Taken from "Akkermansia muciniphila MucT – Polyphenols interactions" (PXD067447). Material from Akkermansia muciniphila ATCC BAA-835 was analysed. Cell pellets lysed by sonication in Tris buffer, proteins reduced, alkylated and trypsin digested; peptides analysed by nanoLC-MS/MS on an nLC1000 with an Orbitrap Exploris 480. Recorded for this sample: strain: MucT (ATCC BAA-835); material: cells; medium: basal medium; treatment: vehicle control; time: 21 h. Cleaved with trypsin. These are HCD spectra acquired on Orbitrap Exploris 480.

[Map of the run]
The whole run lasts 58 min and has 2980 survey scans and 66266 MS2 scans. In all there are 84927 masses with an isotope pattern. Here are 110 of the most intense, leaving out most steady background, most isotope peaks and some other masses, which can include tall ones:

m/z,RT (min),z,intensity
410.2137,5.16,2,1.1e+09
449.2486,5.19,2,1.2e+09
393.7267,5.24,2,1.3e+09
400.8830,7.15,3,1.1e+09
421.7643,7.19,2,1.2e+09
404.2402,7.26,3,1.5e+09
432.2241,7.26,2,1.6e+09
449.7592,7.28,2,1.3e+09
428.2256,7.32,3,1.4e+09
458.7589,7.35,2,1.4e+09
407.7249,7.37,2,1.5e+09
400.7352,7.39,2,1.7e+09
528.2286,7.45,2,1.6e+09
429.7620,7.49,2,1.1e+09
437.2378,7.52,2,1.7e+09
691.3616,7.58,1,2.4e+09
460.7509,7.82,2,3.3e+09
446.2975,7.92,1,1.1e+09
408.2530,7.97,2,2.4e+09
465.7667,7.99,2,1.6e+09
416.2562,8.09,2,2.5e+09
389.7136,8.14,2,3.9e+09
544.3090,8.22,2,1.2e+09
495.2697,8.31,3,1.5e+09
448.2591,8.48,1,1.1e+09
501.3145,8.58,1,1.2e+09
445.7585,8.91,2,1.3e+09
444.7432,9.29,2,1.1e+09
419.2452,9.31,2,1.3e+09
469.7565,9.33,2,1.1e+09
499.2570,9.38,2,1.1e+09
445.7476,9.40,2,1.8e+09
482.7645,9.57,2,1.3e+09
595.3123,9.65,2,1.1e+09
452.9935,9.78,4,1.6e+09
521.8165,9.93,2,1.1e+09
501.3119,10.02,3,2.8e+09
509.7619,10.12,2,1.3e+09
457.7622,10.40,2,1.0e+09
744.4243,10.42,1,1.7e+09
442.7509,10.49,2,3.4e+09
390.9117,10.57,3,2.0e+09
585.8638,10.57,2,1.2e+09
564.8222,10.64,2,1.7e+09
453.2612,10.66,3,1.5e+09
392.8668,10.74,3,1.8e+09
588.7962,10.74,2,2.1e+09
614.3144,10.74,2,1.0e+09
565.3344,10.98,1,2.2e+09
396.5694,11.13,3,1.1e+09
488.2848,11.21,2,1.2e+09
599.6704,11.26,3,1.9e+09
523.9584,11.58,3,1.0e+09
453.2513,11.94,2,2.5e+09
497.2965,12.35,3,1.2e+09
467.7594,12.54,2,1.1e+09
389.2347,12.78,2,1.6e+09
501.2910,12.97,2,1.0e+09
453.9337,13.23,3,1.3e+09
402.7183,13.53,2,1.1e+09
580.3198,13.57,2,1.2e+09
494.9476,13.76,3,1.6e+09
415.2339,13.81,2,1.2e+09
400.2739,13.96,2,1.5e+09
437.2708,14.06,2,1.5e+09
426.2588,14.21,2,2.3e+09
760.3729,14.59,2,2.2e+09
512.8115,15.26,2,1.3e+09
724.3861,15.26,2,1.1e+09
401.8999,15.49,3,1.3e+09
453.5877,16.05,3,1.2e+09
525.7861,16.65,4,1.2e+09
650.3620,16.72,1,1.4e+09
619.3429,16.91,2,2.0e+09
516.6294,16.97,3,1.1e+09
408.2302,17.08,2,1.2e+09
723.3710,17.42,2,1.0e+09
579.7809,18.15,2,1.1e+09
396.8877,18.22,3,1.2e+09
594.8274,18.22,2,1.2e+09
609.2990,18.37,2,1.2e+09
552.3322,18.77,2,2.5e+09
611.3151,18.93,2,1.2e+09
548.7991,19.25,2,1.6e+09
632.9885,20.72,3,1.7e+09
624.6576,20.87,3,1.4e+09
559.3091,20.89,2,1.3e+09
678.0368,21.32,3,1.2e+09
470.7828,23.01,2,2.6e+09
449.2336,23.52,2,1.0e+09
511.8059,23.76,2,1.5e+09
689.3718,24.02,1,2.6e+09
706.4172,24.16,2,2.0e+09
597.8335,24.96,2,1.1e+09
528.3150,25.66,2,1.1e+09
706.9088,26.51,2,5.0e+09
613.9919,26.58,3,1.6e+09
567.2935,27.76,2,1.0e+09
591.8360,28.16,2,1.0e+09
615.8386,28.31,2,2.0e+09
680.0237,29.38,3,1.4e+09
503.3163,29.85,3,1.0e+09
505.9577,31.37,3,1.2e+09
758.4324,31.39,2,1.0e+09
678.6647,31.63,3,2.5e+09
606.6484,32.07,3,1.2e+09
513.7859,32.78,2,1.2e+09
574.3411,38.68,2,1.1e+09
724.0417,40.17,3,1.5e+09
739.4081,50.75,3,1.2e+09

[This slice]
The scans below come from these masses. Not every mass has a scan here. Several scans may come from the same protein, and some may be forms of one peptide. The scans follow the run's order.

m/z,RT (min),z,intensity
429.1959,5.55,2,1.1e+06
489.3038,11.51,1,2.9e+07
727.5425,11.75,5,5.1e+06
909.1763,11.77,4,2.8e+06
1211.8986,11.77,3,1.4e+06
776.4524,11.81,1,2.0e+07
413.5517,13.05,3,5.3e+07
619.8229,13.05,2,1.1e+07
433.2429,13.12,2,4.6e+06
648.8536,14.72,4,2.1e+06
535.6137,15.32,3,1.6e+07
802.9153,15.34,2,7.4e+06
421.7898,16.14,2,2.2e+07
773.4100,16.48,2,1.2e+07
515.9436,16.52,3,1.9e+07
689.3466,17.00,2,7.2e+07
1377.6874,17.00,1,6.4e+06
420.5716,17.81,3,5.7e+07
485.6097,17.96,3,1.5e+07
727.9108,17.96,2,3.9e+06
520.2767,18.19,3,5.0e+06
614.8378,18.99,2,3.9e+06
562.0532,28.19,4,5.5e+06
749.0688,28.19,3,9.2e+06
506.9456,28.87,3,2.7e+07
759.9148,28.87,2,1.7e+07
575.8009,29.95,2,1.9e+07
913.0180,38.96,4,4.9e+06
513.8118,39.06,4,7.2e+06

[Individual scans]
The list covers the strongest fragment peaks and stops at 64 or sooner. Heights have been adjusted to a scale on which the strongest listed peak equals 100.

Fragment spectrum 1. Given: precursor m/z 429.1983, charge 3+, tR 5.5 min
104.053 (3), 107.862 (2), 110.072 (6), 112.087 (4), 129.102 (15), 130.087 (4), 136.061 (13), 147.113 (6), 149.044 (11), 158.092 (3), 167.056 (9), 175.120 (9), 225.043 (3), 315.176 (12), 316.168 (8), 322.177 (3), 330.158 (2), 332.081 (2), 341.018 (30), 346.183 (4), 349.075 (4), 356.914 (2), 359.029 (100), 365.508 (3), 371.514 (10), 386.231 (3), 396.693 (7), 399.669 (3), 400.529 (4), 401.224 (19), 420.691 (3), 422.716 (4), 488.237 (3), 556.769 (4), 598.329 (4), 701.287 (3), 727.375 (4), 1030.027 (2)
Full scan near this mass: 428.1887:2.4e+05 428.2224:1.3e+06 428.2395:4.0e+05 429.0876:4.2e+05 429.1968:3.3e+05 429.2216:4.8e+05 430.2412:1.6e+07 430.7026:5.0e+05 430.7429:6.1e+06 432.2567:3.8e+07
What each peak is: no ion series assigned
Rank 1: none found

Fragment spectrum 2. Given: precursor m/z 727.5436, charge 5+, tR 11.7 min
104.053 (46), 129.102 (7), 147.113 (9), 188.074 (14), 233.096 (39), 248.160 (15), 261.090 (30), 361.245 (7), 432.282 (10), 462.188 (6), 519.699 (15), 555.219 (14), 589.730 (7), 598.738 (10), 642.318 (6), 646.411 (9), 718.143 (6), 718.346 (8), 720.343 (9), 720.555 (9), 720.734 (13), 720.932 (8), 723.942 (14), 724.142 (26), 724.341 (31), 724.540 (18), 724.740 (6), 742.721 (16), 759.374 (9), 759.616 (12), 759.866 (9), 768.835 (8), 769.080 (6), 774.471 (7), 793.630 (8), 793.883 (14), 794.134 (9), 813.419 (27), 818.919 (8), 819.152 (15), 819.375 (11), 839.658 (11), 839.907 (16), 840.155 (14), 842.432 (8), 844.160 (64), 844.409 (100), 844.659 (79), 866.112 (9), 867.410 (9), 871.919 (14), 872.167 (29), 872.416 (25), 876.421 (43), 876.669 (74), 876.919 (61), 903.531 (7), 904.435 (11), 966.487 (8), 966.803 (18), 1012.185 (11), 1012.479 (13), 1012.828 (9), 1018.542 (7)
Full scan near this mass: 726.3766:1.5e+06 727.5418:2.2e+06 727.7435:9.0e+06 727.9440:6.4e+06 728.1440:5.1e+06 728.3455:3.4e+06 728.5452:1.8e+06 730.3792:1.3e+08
What each peak is: 147.113 is y1, 248.160 is y2, 361.245 is y3, 432.282 is y4, 646.411 is y6, 774.471 is y7, 1018.542 is y9, 742.721 is y20(3+), 813.419 is y22(3+), 842.432 is y23(3+), 261.090 is b2, 462.188 is b8(2+), 519.699 is b9(2+), 555.219 is b10(2+), 598.738 is b11(2+), 129.102 is y1-H2O, 589.730 is b11-H2O(2+), 233.096 is a2, 723.942 is parent-H2O(5+), 724.142 is parent-NH3(5+), 104.053 is immonium M, 724.341 is parent-NH3(5+) iso1, 724.540 is parent-NH3(5+) iso2, 724.740 is parent-NH3(5+) iso3
Rank 1: METTHHGEDASPDNPPRQQKSGNTDEQTIALTK
Probability correct: 0.90
Other candidates: none
Protein: Bifunctional chorismate mutase/prephenate dehydratase (Amuc_0009, B2UL67)

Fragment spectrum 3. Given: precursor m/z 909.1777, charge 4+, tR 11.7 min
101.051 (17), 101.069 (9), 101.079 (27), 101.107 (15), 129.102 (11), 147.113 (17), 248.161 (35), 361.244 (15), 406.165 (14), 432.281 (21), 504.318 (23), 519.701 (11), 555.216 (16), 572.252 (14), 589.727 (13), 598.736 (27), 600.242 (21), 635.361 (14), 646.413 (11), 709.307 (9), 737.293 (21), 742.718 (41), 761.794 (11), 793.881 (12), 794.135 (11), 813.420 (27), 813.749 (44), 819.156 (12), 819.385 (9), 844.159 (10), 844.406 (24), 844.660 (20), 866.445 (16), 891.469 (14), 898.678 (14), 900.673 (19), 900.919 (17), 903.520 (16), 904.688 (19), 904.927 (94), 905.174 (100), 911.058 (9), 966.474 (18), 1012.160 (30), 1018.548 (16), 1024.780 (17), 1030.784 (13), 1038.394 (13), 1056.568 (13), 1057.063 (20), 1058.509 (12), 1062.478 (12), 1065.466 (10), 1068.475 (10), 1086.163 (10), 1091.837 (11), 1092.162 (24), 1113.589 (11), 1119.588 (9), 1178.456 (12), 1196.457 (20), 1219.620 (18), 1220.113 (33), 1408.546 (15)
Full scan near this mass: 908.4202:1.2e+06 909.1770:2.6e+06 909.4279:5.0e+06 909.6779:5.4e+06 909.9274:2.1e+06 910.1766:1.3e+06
Same neutral mass as scan 2, at another charge and at about the same time. Recurring here: that scan's y1, y2, y3, y4, y6, y9, y20(3+) and y22(3+).
What each peak is: 147.113 is y1, 248.161 is y2, 361.244 is y3, 432.281 is y4, 646.413 is y6, 903.520 is y8, 1018.548 is y9, 1119.588 is y10, 1056.568 is y19(2+), 1113.589 is y20(2+), 742.718 is y20(3+), 1219.620 is y22(2+), 813.420 is y22(3+), 966.474 is y27(3+), 1012.160 is y28(3+), 844.159 is y31(4+), 600.242 is b5, 737.293 is b6, 1038.394 is b9, 519.701 is b9(2+), 555.216 is b10(2+), 1196.457 is b11, 598.736 is b11(2+), 1408.546 is b13, 761.794 is b14(2+), 911.058 is b25(3+), 1091.837 is b30(3+), 129.102 is y1-H2O, 1178.456 is b11-H2O, 589.727 is b11-H2O(2+), 572.252 is a5, 709.307 is a6, 904.688 is parent-H2O(4+), 904.927 is parent-NH3(4+), 101.069 is immonium Q, 101.107 is immonium K, 813.749 is y22(3+) iso1, 844.406 is y31(4+) iso1, 844.660 is y31(4+) iso2, 905.174 is parent-NH3(4+) iso1, 1057.063 is y19(2+) iso1, 1092.162 is b30(3+) iso1, 1220.113 is y22(2+) iso1
Rank 1: METTHHGEDASPDNPPRQQKSGNTDEQTIALTK
Probability correct: 0.90
Other candidates: none
Protein: Bifunctional chorismate mutase/prephenate dehydratase (Amuc_0009, B2UL67)

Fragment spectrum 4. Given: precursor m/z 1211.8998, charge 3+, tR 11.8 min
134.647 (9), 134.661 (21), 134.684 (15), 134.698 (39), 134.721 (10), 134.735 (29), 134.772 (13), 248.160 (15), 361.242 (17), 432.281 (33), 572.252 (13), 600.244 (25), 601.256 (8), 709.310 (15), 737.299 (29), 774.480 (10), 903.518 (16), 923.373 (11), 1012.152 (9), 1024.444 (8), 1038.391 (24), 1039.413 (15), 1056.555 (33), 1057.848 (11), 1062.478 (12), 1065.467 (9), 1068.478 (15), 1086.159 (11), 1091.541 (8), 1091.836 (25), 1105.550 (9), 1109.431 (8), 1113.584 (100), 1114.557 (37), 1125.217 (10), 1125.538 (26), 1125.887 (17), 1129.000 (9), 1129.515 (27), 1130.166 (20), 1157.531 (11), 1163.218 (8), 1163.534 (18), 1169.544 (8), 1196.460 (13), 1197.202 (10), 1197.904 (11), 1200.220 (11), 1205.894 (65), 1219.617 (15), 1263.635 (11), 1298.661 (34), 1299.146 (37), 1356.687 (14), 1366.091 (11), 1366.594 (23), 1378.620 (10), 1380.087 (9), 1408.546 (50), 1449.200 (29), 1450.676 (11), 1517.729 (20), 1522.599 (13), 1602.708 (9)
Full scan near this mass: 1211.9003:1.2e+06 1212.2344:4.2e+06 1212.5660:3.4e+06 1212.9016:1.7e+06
Same neutral mass as scan 2, in a different charge state and at about the same time. Shared peaks include scan 2's y2, y3, y4 and y7.
What each peak is: 248.160 is y2, 361.242 is y3, 432.281 is y4, 774.480 is y7, 903.518 is y8, 1056.555 is y19(2+), 1113.584 is y20(2+), 1219.617 is y22(2+), 1298.661 is y24(2+), 1449.200 is y27(2+), 1517.729 is y28(2+), 600.244 is b5, 737.299 is b6, 923.373 is b8, 1038.391 is b9, 1109.431 is b10, 1196.460 is b11, 1408.546 is b13, 1522.599 is b14, 1129.000 is b20(2+), 1366.091 is b25(2+), 1163.534 is b21-H2O(2+), 572.252 is a5, 709.310 is a6, 1205.894 is parent-H2O(3+), 1366.594 is b25(2+) iso1
Rank 1: METTHHGEDASPDNPPRQQKSGNTDEQTIALTK
Probability correct: 0.90
Other candidates: none
Protein: Bifunctional chorismate mutase/prephenate dehydratase (Amuc_0009, B2UL67)

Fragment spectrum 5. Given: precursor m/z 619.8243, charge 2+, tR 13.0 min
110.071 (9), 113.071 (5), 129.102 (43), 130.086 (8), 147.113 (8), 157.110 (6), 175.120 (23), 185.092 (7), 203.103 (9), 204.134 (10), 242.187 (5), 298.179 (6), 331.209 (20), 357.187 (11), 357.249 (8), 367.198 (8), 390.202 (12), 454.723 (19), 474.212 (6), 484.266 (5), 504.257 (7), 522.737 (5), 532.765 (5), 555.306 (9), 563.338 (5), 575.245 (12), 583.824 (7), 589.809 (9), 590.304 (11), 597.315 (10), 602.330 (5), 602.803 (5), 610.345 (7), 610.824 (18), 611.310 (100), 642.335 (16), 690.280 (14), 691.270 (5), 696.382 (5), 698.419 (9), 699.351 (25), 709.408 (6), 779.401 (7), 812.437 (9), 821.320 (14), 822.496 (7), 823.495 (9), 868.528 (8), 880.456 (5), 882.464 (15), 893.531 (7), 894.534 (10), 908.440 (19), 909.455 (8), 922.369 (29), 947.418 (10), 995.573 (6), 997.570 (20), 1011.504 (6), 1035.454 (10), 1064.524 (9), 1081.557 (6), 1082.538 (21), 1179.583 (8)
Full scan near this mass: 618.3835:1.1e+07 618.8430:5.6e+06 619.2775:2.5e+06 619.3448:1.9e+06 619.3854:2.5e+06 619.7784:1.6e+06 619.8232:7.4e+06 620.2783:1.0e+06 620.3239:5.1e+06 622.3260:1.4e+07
What each peak is: 175.120 is y1, 331.209 is y3, 597.315 is y5, 696.382 is y6, 882.464 is y7, 1011.504 is y8, 1082.538 is y9, 357.187 is b3, 642.335 is b5, 779.401 is b6, 390.202 is b6(2+), 908.440 is b7, 454.723 is b7(2+), 504.257 is b8(2+), 1064.524 is b9, 532.765 is b9(2+), 157.110 is y1-H2O, 610.824 is parent-H2O(2+), 611.310 is parent-NH3(2+), 110.071 is immonium H
Rank 1: RAEWVHEVGR
Probability correct: 0.99
Other candidates: none
Protein: Bifunctional chorismate mutase/prephenate dehydratase (Amuc_0009, B2UL67)
Looks chimeric with: LKEAVAAAQPLK, charge 2, m/z 619.88; its peaks: 147.113 is y1, 242.187 is b2, 357.249 is y3, 698.419 is y7, 868.528 is y9, 997.570 is y10

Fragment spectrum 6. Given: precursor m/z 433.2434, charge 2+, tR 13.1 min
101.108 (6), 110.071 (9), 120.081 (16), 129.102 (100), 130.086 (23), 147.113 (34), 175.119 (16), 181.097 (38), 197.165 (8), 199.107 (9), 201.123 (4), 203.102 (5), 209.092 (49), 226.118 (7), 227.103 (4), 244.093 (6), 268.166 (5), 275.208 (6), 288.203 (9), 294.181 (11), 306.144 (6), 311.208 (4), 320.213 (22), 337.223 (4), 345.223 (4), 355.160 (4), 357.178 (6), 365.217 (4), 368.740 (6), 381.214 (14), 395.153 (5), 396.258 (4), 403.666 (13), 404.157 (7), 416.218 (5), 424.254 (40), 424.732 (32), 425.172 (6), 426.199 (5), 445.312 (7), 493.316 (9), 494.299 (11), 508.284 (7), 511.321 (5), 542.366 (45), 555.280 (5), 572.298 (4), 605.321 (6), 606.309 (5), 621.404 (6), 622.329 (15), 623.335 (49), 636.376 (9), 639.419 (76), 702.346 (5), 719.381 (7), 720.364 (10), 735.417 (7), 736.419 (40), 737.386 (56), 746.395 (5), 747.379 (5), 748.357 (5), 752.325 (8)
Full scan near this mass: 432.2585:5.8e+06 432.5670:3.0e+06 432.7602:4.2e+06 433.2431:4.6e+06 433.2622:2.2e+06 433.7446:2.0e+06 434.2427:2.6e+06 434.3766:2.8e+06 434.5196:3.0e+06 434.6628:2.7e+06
What each peak is: 147.113 is y1, 294.181 is y2, 381.214 is y3, 494.299 is y4, 623.335 is y5, 737.386 is y6, 572.298 is b5, 719.381 is b6, 129.102 is y1-H2O, 130.086 is y1-NH3, 605.321 is y5-H2O, 606.309 is y5-NH3, 720.364 is y6-NH3, 226.118 is b2-NH3, 355.160 is b3-NH3, 555.280 is b5-NH3, 702.346 is b6-NH3, 101.108 is a1, 424.732 is parent-NH3(2+), 357.178 is internal NEL, 120.081 is immonium F
Rank 1: KNELSFK
Probability correct: 0.99
Other candidates: none
Protein: DUF1573 domain-containing protein (Amuc_0191, B2UM86)

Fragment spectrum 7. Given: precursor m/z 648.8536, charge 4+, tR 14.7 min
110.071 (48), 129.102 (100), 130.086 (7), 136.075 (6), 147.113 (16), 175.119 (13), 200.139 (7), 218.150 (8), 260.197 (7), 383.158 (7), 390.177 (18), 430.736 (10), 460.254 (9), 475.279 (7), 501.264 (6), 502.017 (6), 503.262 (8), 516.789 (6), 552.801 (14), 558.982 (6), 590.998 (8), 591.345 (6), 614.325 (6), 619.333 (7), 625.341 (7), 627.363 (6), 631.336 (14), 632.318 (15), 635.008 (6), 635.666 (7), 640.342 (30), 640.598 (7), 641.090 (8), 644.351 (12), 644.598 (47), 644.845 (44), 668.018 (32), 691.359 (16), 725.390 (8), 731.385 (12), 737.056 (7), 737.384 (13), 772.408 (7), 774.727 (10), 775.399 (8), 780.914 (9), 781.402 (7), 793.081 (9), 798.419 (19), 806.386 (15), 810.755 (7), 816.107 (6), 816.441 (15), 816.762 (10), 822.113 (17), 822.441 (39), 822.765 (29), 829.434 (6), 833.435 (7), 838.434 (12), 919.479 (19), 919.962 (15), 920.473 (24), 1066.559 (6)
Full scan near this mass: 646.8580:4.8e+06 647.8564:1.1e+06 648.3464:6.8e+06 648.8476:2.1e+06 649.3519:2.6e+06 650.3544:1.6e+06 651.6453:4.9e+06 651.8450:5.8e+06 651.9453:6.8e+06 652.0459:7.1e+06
What each peak is: no ion series assigned
Rank 1: unassigned

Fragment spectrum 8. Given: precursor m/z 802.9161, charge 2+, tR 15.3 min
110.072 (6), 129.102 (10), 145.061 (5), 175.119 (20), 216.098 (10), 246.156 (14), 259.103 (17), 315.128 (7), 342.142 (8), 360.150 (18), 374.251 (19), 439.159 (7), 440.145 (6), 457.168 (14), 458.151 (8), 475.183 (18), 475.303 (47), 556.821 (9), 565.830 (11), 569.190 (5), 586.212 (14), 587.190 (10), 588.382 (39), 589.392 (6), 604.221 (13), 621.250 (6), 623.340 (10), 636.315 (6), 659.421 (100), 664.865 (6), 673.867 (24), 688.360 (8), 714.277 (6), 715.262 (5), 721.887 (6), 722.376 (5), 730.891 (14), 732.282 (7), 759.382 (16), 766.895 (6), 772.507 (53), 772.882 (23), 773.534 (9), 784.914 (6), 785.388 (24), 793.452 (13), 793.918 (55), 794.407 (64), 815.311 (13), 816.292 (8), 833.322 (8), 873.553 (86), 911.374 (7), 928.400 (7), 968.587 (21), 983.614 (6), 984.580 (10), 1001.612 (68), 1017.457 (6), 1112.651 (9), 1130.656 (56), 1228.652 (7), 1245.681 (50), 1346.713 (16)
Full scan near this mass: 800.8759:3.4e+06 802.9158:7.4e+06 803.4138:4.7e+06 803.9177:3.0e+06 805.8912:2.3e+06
What each peak is: 175.119 is y1, 246.156 is y2, 374.251 is y3, 475.303 is y4, 588.382 is y5, 659.421 is y6, 772.507 is y7, 873.553 is y8, 1001.612 is y9, 1130.656 is y10, 565.830 is y10(2+), 1245.681 is y11, 623.340 is y11(2+), 1346.713 is y12, 673.867 is y12(2+), 730.891 is y13(2+), 145.061 is b2, 259.103 is b3, 360.150 is b4, 475.183 is b5, 604.221 is b6, 732.282 is b7, 833.322 is b8, 1017.457 is b10, 984.580 is y9-NH3, 1112.651 is y10-H2O, 556.821 is y10-H2O(2+), 1228.652 is y11-NH3, 664.865 is y12-H2O(2+), 721.887 is y13-H2O(2+), 722.376 is y13-NH3(2+), 342.142 is b4-H2O, 457.168 is b5-H2O, 458.151 is b5-NH3, 586.212 is b6-H2O, 587.190 is b6-NH3, 714.277 is b7-H2O, 715.262 is b7-NH3, 815.311 is b8-H2O, 816.292 is b8-NH3, 928.400 is b9-H2O, 793.918 is parent-H2O(2+), 794.407 is parent-NH3(2+), 216.098 is internal NT
Rank 1: SGNTDEQTIALTKAR
Probability correct: 0.99
Other candidates: none
Protein: Bifunctional chorismate mutase/prephenate dehydratase (Amuc_0009, B2UL67)

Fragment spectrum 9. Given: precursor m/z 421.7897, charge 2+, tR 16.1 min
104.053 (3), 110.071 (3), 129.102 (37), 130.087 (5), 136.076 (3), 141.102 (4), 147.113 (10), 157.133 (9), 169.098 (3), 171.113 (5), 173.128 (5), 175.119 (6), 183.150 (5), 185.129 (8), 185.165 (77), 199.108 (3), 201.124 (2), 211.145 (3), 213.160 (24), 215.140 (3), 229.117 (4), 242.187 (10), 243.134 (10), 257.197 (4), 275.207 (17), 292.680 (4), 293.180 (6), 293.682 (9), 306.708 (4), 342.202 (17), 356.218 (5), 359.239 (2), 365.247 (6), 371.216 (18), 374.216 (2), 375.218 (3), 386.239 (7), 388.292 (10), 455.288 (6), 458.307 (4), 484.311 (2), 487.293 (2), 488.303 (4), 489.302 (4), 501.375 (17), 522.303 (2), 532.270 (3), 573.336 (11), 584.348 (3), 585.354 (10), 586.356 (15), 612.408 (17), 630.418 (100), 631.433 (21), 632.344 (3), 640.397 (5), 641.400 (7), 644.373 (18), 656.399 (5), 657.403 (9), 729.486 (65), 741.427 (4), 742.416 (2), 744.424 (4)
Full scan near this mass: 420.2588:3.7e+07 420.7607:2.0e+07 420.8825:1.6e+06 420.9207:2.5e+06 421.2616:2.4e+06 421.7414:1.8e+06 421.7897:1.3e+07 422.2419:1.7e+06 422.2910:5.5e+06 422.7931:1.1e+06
What each peak is: 147.113 is y1, 275.207 is y2, 388.292 is y3, 501.375 is y4, 630.418 is y5, 729.486 is y6, 365.247 is y6(2+), 213.160 is b2, 342.202 is b3, 455.288 is b4, 129.102 is y1-H2O, 130.087 is y1-NH3, 257.197 is y2-H2O, 612.408 is y5-H2O, 306.708 is y5-H2O(2+), 185.165 is a2, 201.124 is internal VE-CO, 215.140 is internal EL-CO, 229.117 is internal VE, 242.187 is internal LK, 243.134 is internal EL, 356.218 is internal ELL, 484.311 is internal ELLK
Rank 1: IVELLKK
Probability correct: 0.99
Other candidates: none
Protein: Bifunctional chorismate mutase/prephenate dehydratase (Amuc_0009, B2UL67)

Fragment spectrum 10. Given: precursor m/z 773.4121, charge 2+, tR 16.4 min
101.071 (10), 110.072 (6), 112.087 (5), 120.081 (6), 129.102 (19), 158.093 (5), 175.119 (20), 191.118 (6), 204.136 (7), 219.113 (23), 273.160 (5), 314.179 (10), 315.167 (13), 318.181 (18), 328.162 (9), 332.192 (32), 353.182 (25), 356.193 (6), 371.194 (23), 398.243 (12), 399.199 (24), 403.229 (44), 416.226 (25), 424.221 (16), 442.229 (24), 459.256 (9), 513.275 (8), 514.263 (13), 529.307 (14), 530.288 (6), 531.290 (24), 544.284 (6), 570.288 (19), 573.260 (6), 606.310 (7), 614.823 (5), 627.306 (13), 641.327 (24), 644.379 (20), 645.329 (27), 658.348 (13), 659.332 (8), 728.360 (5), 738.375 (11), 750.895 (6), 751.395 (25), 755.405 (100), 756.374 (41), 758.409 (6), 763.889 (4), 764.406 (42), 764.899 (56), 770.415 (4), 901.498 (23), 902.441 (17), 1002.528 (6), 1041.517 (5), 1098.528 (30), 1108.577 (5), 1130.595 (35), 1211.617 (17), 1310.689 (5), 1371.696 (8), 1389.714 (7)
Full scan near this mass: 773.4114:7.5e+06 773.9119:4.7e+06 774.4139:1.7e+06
What each peak is: 175.119 is y1, 416.226 is y4, 544.284 is y5, 645.329 is y6, 902.441 is y8, 614.823 is y11(2+), 219.113 is b2, 318.181 is b3, 644.379 is b6, 901.498 is b8, 1002.528 is b9, 1130.595 is b10, 1371.696 is b13, 158.093 is y1-NH3, 399.199 is y4-NH3, 756.374 is y7-H2O, 1041.517 is y9-NH3, 1098.528 is y10-NH3, 1211.617 is y11-NH3, 606.310 is y11-NH3(2+), 1310.689 is y12-NH3, 191.118 is a2, 764.406 is parent-H2O(2+), 764.899 is parent-NH3(2+), 101.071 is immonium Q, 112.087 is immonium R-NH3, 120.081 is immonium F
Rank 1: FAVIGRQETQPSGR
Probability correct: 0.99
Other candidates: none
Protein: Bifunctional chorismate mutase/prephenate dehydratase (Amuc_0009, B2UL67)

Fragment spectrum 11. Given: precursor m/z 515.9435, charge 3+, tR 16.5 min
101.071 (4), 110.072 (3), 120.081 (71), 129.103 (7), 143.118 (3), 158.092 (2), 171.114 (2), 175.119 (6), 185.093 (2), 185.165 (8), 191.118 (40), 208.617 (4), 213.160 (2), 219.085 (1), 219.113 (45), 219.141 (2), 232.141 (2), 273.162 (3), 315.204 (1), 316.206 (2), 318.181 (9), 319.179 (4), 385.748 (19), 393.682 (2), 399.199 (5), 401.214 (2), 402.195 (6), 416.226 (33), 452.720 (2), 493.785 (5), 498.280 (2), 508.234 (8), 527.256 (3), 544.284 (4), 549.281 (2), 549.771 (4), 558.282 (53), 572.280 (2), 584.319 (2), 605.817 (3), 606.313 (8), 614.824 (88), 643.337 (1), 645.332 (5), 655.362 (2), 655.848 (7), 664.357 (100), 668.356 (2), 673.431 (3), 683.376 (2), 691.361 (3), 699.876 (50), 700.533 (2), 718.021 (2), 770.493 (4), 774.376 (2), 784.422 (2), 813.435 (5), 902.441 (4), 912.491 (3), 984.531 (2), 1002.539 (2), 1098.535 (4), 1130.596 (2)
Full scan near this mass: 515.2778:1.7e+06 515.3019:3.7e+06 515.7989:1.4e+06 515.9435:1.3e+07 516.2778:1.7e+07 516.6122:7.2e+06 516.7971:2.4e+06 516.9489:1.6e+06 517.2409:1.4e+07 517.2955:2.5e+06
Same neutral mass as scan 10, at another charge and at about the same time. Shared peaks include scan 10's b9, b10, y1, y4, y5, y6, y8 and y11(2+).
What each peak is: 175.119 is y1, 232.141 is y2, 416.226 is y4, 208.617 is y4(2+), 544.284 is y5, 645.332 is y6, 774.376 is y7, 902.441 is y8, 558.282 is y10(2+), 614.824 is y11(2+), 664.357 is y12(2+), 699.876 is y13(2+), 219.113 is b2, 318.181 is b3, 1002.539 is b9, 1130.596 is b10, 158.092 is y1-NH3, 399.199 is y4-NH3, 527.256 is y5-NH3, 1098.535 is y10-NH3, 549.281 is y10-H2O(2+), 549.771 is y10-NH3(2+), 606.313 is y11-NH3(2+), 655.848 is y12-NH3(2+), 691.361 is y13-NH3(2+), 984.531 is b9-H2O, 605.817 is b11-NH3(2+), 191.118 is a2, 143.118 is internal AV-CO, 171.114 is internal AV, 185.093 is internal PS, 185.165 is internal VI-CO, 213.160 is internal VI, 101.071 is immonium Q, 120.081 is immonium F
Rank 1: FAVIGRQETQPSGR
Probability correct: 0.99
Other candidates: none
Protein: Bifunctional chorismate mutase/prephenate dehydratase (Amuc_0009, B2UL67)

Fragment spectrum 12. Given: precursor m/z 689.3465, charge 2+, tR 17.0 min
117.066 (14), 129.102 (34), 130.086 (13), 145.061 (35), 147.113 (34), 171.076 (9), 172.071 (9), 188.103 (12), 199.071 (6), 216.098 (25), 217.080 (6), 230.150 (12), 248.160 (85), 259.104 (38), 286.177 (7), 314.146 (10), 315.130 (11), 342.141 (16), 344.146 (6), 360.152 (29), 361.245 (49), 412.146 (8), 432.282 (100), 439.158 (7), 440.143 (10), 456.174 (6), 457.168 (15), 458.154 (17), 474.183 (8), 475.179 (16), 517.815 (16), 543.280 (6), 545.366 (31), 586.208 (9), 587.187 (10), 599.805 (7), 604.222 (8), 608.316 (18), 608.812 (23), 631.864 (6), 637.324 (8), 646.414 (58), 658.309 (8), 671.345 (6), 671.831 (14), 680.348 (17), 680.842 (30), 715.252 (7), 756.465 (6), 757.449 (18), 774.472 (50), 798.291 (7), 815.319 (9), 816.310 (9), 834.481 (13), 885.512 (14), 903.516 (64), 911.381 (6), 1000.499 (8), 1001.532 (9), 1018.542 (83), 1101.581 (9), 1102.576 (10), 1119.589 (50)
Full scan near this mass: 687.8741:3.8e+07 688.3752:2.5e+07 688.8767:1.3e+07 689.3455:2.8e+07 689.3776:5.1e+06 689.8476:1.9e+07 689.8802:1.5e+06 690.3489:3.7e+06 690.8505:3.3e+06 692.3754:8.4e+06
Against scan 8, the neutral mass is about 227.14 Da lighter. Shared peaks include that scan's b2, b3, b4, b5 and b6. Shifted by that mass: that scan's y3 to 147.113 (y1 here), y4 to 248.160 (y2 here), y5 to 361.245 (y3 here), y6 to 432.282 (y4 here), y7 to 545.366 (y5 here).
What each peak is: 147.113 is y1, 248.160 is y2, 361.245 is y3, 432.282 is y4, 545.366 is y5, 646.414 is y6, 774.472 is y7, 903.516 is y8, 1018.542 is y9, 1119.589 is y10, 145.061 is b2, 259.104 is b3, 360.152 is b4, 475.179 is b5, 604.222 is b6, 129.102 is y1-H2O, 130.086 is y1-NH3, 230.150 is y2-H2O, 756.465 is y7-H2O, 757.449 is y7-NH3, 885.512 is y8-H2O, 1101.581 is y10-H2O, 608.316 is y11-H2O(2+), 608.812 is y11-NH3(2+), 637.324 is y12-NH3(2+), 342.141 is b4-H2O, 457.168 is b5-H2O, 458.154 is b5-NH3, 586.208 is b6-H2O, 715.252 is b7-NH3, 815.319 is b8-H2O, 117.066 is a2, 680.348 is parent-H2O(2+), 172.071 is internal GN, 188.103 is internal NT-CO, 199.071 is internal TD-H2O, 216.098 is internal NT, 217.080 is internal TD, 286.177 is internal TIA, 474.183 is internal TDEQ, 1102.576 is y10-H2O iso1
Rank 1: SGNTDEQTIALTK
Probability correct: 0.99
Other candidates: none
Protein: Bifunctional chorismate mutase/prephenate dehydratase (Amuc_0009, B2UL67)

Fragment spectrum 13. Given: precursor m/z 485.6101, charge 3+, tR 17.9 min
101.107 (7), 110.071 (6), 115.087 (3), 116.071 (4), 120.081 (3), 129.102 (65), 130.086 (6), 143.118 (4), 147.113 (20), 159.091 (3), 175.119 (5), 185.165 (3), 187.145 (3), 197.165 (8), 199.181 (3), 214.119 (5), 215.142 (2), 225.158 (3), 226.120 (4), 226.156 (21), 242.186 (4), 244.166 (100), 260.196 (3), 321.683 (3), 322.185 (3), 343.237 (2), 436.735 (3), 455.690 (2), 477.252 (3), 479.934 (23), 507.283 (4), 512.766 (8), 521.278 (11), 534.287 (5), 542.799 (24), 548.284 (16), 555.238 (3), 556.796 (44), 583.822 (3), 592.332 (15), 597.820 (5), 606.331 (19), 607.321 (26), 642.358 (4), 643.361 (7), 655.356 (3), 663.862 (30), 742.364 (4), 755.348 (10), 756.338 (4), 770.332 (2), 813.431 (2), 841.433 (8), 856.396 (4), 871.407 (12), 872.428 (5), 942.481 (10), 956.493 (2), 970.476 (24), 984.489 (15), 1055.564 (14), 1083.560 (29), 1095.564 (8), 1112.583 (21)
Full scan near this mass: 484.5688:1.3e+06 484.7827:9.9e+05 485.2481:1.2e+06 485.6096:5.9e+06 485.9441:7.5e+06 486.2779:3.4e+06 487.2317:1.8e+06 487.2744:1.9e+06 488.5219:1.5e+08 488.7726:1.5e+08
What each peak is: 147.113 is y1, 244.166 is y2, 343.237 is y3, 542.799 is y10(2+), 607.321 is y11(2+), 663.862 is y12(2+), 242.186 is b2, 521.278 is b9(2+), 1112.583 is b10, 556.796 is b10(2+), 606.331 is b11(2+), 129.102 is y1-H2O, 130.086 is y1-NH3, 226.156 is y2-H2O, 534.287 is y10-NH3(2+), 225.158 is b2-NH3, 512.766 is b9-NH3(2+), 1095.564 is b10-NH3, 548.284 is b10-NH3(2+), 597.820 is b11-NH3(2+), 101.107 is a1, 479.934 is parent-NH3(3+), 159.091 is immonium W
Rank 1: KLEWARGEAAVPK
Probability correct: 0.99
Other candidates: none
Protein: DUF1573 domain-containing protein (Amuc_0191, B2UM86)

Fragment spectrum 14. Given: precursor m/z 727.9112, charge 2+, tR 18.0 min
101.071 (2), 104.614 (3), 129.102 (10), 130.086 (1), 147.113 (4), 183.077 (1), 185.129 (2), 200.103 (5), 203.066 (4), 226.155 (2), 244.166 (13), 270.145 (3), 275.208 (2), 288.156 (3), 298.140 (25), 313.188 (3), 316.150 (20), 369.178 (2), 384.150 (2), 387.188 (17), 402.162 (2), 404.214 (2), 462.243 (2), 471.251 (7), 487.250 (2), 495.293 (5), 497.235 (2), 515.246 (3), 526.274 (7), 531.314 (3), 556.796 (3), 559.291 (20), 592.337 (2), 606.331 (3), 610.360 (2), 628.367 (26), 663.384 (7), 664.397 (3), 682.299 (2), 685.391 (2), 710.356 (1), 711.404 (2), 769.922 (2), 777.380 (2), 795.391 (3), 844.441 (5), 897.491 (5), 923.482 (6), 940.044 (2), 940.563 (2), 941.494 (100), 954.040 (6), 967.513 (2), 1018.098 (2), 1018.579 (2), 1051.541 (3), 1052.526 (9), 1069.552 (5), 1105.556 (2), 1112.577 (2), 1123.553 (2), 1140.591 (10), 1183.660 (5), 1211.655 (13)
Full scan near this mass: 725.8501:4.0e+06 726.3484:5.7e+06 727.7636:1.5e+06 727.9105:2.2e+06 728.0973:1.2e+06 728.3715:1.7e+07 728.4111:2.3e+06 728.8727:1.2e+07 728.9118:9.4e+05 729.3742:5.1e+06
The same neutral mass as scan 13, in a different charge state and at about the same time. Recurring here: scan 13's b10, b10(2+), b11(2+), y1 and y2.
What each peak is: 147.113 is y1, 244.166 is y2, 1112.577 is b10, 556.796 is b10(2+), 1211.655 is b11, 606.331 is b11(2+), 129.102 is y1-H2O, 130.086 is y1-NH3, 226.155 is y2-H2O, 1183.660 is a11
Rank 1: KLEWARGEAAVPK
Probability correct: 0.90
Other candidates: none
Protein: DUF1573 domain-containing protein (Amuc_0191, B2UM86)
Looks chimeric with: DSIAQPDTPPSSIK, charge 2, m/z 728.37; its peaks: 203.066 is b2, 316.150 is b3, 387.188 is b4, 515.246 is b5, 531.314 is y5, 628.367 is y6, 844.441 is y8, 941.494 is y9, 1069.552 is y10, 1140.591 is y11

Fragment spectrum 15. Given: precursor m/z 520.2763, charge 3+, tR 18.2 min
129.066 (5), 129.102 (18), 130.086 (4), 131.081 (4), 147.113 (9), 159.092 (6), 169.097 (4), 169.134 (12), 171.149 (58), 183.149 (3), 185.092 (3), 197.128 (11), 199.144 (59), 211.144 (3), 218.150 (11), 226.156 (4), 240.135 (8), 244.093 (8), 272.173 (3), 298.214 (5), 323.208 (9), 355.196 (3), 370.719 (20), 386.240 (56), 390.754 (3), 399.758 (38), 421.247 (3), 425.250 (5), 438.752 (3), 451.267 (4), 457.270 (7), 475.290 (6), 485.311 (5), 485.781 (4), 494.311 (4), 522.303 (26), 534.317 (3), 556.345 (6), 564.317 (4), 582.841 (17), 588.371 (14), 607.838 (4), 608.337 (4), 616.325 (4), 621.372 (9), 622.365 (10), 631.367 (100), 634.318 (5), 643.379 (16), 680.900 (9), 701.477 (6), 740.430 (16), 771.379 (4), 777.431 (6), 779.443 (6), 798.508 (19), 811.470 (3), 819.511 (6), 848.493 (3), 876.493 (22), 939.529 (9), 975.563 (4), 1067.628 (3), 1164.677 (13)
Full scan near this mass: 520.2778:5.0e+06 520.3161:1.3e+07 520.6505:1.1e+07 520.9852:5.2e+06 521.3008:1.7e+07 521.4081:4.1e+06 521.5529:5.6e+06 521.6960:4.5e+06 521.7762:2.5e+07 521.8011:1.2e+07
What each peak is: 147.113 is y1, 240.135 is y4(2+), 564.317 is y10(2+), 607.838 is y11(2+), 129.102 is y1-H2O, 130.086 is y1-NH3, 131.081 is a2, 159.092 is immonium W, 608.337 is y11(2+) iso1
Rank 1: GTWSHQAALKQFGK
Probability correct: 0.90
Other candidates: none
Protein: Bifunctional chorismate mutase/prephenate dehydratase (Amuc_0009, B2UL67)
Looks chimeric with: VVVPPKGAAPSAVPAAK, charge 3, m/z 520.32; its peaks: 199.144 is b2, 218.150 is y2, 298.214 is b3, 386.240 is y4, 485.311 is y5, 556.345 is y6, 643.379 is y7, 740.430 is y8, 811.470 is y9, 819.511 is b9, 939.529 is y11, 1164.677 is y13

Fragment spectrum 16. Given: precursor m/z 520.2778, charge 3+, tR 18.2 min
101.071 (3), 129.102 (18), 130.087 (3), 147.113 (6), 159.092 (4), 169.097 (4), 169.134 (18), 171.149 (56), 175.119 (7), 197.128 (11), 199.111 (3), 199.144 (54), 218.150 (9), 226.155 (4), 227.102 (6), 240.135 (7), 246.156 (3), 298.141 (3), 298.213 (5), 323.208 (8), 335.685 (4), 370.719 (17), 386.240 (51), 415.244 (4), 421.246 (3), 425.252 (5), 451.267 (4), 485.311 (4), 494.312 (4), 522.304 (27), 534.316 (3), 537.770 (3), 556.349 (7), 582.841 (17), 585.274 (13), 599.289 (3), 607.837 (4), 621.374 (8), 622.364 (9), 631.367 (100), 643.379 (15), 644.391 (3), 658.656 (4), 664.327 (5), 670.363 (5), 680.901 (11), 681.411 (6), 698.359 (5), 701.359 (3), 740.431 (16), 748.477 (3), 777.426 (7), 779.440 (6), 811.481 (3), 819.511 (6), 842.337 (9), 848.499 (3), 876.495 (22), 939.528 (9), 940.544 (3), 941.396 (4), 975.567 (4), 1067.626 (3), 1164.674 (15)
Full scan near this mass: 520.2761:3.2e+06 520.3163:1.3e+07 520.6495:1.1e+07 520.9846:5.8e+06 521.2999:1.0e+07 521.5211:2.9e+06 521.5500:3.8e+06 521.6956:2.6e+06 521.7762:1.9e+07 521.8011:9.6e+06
The same precursor as scan 15 and at about the same time. The peaks in common include that scan's y1, y4(2+) and y11(2+).
What each peak is: 147.113 is y1, 240.135 is y4(2+), 607.837 is y11(2+), 129.102 is y1-H2O, 130.087 is y1-NH3, 101.071 is immonium Q, 159.092 is immonium W
Rank 1: GTWSHQAALKQFGK
Probability correct: 0.60
Other candidates: none
Protein: Bifunctional chorismate mutase/prephenate dehydratase (Amuc_0009, B2UL67), if the peptide is right
Looks chimeric with: VVVPPKGAAPSAVPAAK, charge 3, m/z 520.32; its peaks: 199.144 is b2, 218.150 is y2, 298.213 is b3, 386.240 is y4, 485.311 is y5, 556.349 is y6, 643.379 is y7, 740.431 is y8, 748.477 is b8, 819.511 is b9, 939.528 is y11, 1067.626 is y12, 1164.674 is y13

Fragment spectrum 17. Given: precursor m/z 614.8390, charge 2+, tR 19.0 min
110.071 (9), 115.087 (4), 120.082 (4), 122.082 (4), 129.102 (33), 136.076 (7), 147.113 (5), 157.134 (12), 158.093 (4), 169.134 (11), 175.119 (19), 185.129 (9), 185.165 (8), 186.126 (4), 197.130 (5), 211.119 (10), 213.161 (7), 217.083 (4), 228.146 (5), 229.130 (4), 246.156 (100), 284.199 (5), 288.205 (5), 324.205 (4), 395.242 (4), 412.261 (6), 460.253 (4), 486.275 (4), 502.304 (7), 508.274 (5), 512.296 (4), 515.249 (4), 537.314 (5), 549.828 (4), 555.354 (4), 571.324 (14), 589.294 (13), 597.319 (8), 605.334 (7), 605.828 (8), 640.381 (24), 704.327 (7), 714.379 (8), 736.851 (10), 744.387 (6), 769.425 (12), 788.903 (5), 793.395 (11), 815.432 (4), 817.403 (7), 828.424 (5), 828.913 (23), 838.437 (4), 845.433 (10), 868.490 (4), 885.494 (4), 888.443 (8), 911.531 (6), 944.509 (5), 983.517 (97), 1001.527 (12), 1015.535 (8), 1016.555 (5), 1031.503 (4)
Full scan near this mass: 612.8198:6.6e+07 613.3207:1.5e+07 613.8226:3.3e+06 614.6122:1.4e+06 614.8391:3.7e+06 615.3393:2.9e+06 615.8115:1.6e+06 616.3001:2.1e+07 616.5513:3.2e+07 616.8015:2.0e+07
What each peak is: 175.119 is y1, 246.156 is y2, 460.253 is y4, 589.294 is y5, 704.327 is y6, 817.403 is y7, 888.443 is y8, 1001.527 is y9, 228.146 is b2, 640.381 is b6, 769.425 is b7, 868.490 is b8, 983.517 is b9, 158.093 is y1-NH3, 229.130 is y2-NH3, 211.119 is b2-NH3, 324.205 is b3-NH3, 395.242 is b4-NH3, 605.828 is parent-H2O(2+), 157.134 is internal LA-CO, 185.129 is internal LA
Rank 1: ARLAIDEVDAR
Probability correct: 0.99
Other candidates: none
Protein: Bifunctional chorismate mutase/prephenate dehydratase (Amuc_0009, B2UL67)

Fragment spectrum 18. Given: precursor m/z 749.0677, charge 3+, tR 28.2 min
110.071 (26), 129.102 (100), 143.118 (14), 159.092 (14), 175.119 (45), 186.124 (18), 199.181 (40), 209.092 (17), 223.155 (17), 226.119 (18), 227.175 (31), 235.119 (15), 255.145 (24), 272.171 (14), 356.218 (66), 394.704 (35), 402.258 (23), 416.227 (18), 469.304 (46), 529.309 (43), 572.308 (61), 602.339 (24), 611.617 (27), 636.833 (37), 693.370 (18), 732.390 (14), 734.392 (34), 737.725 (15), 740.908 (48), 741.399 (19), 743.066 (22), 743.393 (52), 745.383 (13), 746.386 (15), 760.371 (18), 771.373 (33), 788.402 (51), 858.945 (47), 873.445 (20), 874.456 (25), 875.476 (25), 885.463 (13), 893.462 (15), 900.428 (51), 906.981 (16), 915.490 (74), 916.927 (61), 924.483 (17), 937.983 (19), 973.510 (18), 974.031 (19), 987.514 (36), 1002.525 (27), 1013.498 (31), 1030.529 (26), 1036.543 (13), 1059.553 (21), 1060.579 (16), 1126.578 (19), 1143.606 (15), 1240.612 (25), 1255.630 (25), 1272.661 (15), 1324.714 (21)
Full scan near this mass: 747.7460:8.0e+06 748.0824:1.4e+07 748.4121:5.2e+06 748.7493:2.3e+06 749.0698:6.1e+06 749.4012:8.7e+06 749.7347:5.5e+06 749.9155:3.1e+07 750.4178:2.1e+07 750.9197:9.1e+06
What each peak is: 175.119 is y1, 272.171 is y2, 186.124 is y3(2+), 529.309 is y5, 745.383 is y7, 915.490 is y16(2+), 416.227 is b4, 1059.553 is b10, 858.945 is b15(2+), 937.983 is b17(2+), 987.514 is b18(2+), 255.145 is y2-NH3, 906.981 is y16-NH3(2+), 893.462 is b16-H2O(2+), 743.066 is parent-H2O(3+), 743.393 is parent-NH3(3+), 159.092 is immonium W
Rank 1: STARPAFNTIWVRTDSAVPR
Probability correct: 0.90
Other candidates: none
Protein: DUF1573 domain-containing protein (Amuc_0191, B2UM86)
Looks chimeric with: LIELIEGEAERAR, charge 2, m/z 749.92; its peaks: 227.175 is b2, 356.218 is b3, 402.258 is y3, 469.304 is b4, 602.339 is y5, 788.402 is y7, 1030.529 is y9, 1143.606 is y10, 1272.661 is y11, 1324.714 is b12

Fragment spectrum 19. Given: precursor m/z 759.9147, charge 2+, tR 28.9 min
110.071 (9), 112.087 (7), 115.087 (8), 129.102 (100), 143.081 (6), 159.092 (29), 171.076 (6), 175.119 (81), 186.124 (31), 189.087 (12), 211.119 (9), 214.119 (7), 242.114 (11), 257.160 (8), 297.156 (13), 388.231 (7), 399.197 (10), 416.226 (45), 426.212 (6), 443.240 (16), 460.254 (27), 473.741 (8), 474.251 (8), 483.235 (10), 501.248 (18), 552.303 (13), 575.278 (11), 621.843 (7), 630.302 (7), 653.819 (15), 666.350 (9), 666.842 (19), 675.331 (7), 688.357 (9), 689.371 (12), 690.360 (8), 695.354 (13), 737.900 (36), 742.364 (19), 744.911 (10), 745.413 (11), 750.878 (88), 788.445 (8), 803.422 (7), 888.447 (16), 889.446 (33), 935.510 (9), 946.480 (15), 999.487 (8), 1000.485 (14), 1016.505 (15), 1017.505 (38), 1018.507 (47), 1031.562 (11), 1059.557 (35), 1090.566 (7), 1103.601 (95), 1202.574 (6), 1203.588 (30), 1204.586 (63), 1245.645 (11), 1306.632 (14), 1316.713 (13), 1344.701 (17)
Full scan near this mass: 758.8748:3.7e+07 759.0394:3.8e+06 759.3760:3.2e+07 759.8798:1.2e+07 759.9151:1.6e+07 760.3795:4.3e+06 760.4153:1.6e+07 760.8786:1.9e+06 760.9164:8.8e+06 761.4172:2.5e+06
Relative to scan 18, this peptide measures about 726.37 Da lighter. Shared peaks include that scan's b4, b10 and y1. Shifted by that mass, divided by the ion's charge: that scan's y16(2+) to 552.303 (y9(2+) here).
What each peak is: 175.119 is y1, 788.445 is y6, 935.510 is y7, 1103.601 is y9, 552.303 is y9(2+), 189.087 is b2, 416.226 is b4, 946.480 is b9, 473.741 is b9(2+), 1059.557 is b10, 1245.645 is b11, 1344.701 is b12, 257.160 is y2-NH3, 443.240 is y3-NH3, 621.843 is y10-NH3(2+), 171.076 is b2-H2O, 242.114 is b3-H2O, 399.197 is b4-NH3, 388.231 is a4, 1031.562 is a10, 1316.713 is a12, 112.087 is immonium R-NH3, 159.092 is immonium W
Rank 1: STARPAFNTIWVR
Probability correct: 0.99
Other candidates: none
Protein: DUF1573 domain-containing protein (Amuc_0191, B2UM86)
Looks chimeric with: EGKWQEALDAVDR, charge 2, m/z 758.88; its peaks: 460.254 is y4, 501.248 is b4, 575.278 is y5, 888.447 is y8, 1016.505 is y9, 1202.574 is y10

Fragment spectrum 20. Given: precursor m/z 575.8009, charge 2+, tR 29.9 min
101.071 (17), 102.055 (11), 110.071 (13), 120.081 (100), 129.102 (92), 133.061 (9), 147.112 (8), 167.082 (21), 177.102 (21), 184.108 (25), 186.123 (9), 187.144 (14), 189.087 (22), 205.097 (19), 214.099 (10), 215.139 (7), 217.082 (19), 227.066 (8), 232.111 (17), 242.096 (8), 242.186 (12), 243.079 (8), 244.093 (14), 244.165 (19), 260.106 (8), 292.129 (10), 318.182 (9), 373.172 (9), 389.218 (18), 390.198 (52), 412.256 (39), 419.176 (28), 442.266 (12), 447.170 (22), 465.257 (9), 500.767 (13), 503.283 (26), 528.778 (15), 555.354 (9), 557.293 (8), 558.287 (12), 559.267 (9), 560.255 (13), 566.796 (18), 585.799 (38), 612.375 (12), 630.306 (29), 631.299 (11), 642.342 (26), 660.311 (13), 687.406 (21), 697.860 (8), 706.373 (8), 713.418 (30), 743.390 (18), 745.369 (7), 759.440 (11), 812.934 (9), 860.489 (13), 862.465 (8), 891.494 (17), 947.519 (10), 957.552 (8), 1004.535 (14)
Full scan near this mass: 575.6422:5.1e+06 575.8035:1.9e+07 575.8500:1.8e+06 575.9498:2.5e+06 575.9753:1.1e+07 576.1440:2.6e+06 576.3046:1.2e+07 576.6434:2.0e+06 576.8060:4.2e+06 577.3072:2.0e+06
What each peak is: 133.061 is y1, 390.198 is y3, 503.283 is y4, 687.406 is y6, 891.494 is y8, 260.106 is b2, 244.093 is y2-H2O, 373.172 is y3-NH3, 557.293 is y5-NH3, 242.096 is b2-H2O, 243.079 is b2-NH3, 447.170 is b4-NH3, 559.267 is b5-H2O, 560.255 is b5-NH3, 630.306 is b6-H2O, 743.390 is b7-H2O, 500.767 is b9-H2O(2+), 101.071 is a1, 232.111 is a2, 566.796 is parent-H2O(2+), 318.182 is internal GFL, 389.218 is internal GFLA, 442.266 is internal AIKE, 102.055 is immonium E, 120.081 is immonium F
Rank 1: QMGFLAIKEN
Probability correct: 0.99
Other candidates: none
Protein: DUF1573 domain-containing protein (Amuc_0191, B2UM86)

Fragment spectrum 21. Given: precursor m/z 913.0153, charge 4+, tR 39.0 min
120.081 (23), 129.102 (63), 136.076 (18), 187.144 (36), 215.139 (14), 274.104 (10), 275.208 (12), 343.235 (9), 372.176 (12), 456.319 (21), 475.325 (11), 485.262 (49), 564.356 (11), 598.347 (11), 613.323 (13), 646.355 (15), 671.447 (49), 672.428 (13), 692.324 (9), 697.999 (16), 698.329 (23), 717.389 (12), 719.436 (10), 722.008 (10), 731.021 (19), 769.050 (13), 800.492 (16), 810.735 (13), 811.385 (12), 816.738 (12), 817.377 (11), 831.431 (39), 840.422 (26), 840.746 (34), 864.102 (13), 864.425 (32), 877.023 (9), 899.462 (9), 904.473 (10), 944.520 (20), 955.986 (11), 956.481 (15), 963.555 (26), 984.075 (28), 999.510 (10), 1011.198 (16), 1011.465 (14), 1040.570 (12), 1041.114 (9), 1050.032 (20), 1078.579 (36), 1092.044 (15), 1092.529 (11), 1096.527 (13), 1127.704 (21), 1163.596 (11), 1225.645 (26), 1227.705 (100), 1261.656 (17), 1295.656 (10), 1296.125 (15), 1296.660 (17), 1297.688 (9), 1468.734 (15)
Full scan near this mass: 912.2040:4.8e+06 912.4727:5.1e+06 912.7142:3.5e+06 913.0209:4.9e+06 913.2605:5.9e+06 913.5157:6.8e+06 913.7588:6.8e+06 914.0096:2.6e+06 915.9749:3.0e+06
What each peak is: 275.208 is y2, 475.325 is y4, 671.447 is y6, 800.492 is y7, 963.555 is y8, 1078.579 is y9, 1225.645 is y10, 613.323 is y10(2+), 1468.734 is y13, 999.510 is y18(2+), 1050.032 is y19(2+), 1163.596 is y21(2+), 1261.656 is y23(2+), 215.139 is b2, 343.235 is b3, 456.319 is b4, 1127.704 is b10, 564.356 is b10(2+), 719.436 is b13(2+), 877.023 is b16(2+), 984.075 is b18(2+), 129.102 is y1-H2O, 187.144 is a2, 274.104 is internal TGD, 120.081 is immonium F, 136.076 is immonium Y
Rank 1: TIKITISKELPVNLTTVDLTGDAFDYEPVTVKK
Probability correct: 0.90
Other candidates: none
Protein: DUF1573 domain-containing protein (Amuc_0191, B2UM86)
Looks chimeric with: LREEMNIPVFHDDQHGTAVISGAALLNAAELTGR, charge 4, m/z 912.22; its peaks: 646.355 is y6, 717.389 is y7, 831.431 is y8, 944.520 is y9

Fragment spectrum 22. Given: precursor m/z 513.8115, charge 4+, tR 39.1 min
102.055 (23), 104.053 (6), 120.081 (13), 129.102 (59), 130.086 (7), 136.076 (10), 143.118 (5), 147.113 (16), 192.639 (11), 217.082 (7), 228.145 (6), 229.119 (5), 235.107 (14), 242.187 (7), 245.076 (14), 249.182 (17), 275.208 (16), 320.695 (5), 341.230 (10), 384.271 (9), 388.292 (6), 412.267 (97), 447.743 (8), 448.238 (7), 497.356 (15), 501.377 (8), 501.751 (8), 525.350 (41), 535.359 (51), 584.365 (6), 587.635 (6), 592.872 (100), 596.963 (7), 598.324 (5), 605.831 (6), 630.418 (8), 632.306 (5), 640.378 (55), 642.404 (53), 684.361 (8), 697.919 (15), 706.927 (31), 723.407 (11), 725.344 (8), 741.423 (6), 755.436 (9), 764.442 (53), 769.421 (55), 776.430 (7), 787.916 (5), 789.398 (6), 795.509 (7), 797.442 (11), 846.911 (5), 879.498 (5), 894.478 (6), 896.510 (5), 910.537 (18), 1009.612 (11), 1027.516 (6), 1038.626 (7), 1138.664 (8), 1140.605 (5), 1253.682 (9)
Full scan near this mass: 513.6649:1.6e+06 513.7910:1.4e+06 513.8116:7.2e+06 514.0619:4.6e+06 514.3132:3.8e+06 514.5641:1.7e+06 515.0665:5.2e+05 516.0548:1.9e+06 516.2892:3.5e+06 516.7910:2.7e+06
Compared with scan 17, this peptide measures about 823.55 Da heavier. Recurring here: scan 17's b2, b6 and b7.
What each peak is: 147.113 is y1, 275.208 is y2, 388.292 is y3, 501.377 is y4, 630.418 is y5, 535.359 is y9(2+), 592.872 is y10(2+), 642.404 is y11(2+), 706.927 is y12(2+), 764.442 is y13(2+), 228.145 is b2, 341.230 is b3, 412.267 is b4, 525.350 is b5, 640.378 is b6, 320.695 is b6(2+), 769.421 is b7, 605.831 is b11(2+), 776.430 is b14(2+), 129.102 is y1-H2O, 130.086 is y1-NH3, 697.919 is y12-H2O(2+), 755.436 is y13-H2O(2+), 384.271 is a4, 497.356 is a5, 741.423 is a7, 217.082 is internal DE-CO, 229.119 is internal ID, 242.187 is internal LK, 245.076 is internal DE, 102.055 is immonium E
Rank 1: ARLAIDEVDARIVELLKK
Probability correct: 0.99
Other candidates: none
Protein: Bifunctional chorismate mutase/prephenate dehydratase (Amuc_0009, B2UL67)

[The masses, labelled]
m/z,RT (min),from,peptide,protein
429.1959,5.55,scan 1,unknown,-
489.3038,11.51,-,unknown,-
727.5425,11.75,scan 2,METTHHGEDASPDNPPRQQKSGNTDEQTIALTK,Bifunctional chorismate mutase/prephenate dehydratase (B2UL67)
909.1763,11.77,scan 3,METTHHGEDASPDNPPRQQKSGNTDEQTIALTK,Bifunctional chorismate mutase/prephenate dehydratase (B2UL67)
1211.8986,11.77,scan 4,METTHHGEDASPDNPPRQQKSGNTDEQTIALTK,Bifunctional chorismate mutase/prephenate dehydratase (B2UL67)
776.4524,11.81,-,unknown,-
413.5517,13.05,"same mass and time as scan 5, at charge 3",RAEWVHEVGR,Bifunctional chorismate mutase/prephenate dehydratase (B2UL67)
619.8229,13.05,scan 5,RAEWVHEVGR,Bifunctional chorismate mutase/prephenate dehydratase (B2UL67)
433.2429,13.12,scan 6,KNELSFK,DUF1573 domain-containing protein (B2UM86)
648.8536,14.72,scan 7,unknown,-
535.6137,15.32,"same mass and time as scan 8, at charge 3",SGNTDEQTIALTKAR,Bifunctional chorismate mutase/prephenate dehydratase (B2UL67)
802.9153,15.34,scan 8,SGNTDEQTIALTKAR,Bifunctional chorismate mutase/prephenate dehydratase (B2UL67)
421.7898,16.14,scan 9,IVELLKK,Bifunctional chorismate mutase/prephenate dehydratase (B2UL67)
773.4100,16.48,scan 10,FAVIGRQETQPSGR,Bifunctional chorismate mutase/prephenate dehydratase (B2UL67)
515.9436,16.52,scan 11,FAVIGRQETQPSGR,Bifunctional chorismate mutase/prephenate dehydratase (B2UL67)
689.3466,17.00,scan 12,SGNTDEQTIALTK,Bifunctional chorismate mutase/prephenate dehydratase (B2UL67)
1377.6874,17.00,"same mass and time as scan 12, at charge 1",SGNTDEQTIALTK,Bifunctional chorismate mutase/prephenate dehydratase (B2UL67)
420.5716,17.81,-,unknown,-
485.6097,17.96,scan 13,KLEWARGEAAVPK,DUF1573 domain-containing protein (B2UM86)
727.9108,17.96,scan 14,KLEWARGEAAVPK,DUF1573 domain-containing protein (B2UM86)
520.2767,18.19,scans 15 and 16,GTWSHQAALKQFGK,Bifunctional chorismate mutase/prephenate dehydratase (B2UL67)
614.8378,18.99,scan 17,ARLAIDEVDAR,Bifunctional chorismate mutase/prephenate dehydratase (B2UL67)
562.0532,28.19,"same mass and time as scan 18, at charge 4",STARPAFNTIWVRTDSAVPR,DUF1573 domain-containing protein (B2UM86)
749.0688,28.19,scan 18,STARPAFNTIWVRTDSAVPR,DUF1573 domain-containing protein (B2UM86)
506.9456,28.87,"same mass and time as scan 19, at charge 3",STARPAFNTIWVR,DUF1573 domain-containing protein (B2UM86)
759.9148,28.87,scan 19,STARPAFNTIWVR,DUF1573 domain-containing protein (B2UM86)
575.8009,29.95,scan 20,QMGFLAIKEN,DUF1573 domain-containing protein (B2UM86)
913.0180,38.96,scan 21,TIKITISKELPVNLTTVDLTGDAFDYEPVTVKK,DUF1573 domain-containing protein (B2UM86)
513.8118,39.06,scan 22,ARLAIDEVDARIVELLKK,Bifunctional chorismate mutase/prephenate dehydratase (B2UL67)

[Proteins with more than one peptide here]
- Scans 2, 3, 4, 5, 8, 9, 10, 11, 12, 15, 17 and 22: 9 peptides of Bifunctional chorismate mutase/prephenate dehydratase (Amuc_0009, B2UL67). These scans cover residues 1-61, 123-136 and 286-299 of its 385 residues. Scan 16 may belong here too.
- Scans 6, 13, 14, 18, 19, 20 and 21: 6 peptides of DUF1573 domain-containing protein (Amuc_0191, B2UM86). These scans cover residues 21-27, 131-176, 188-207 and 211-220 of its 220 residues.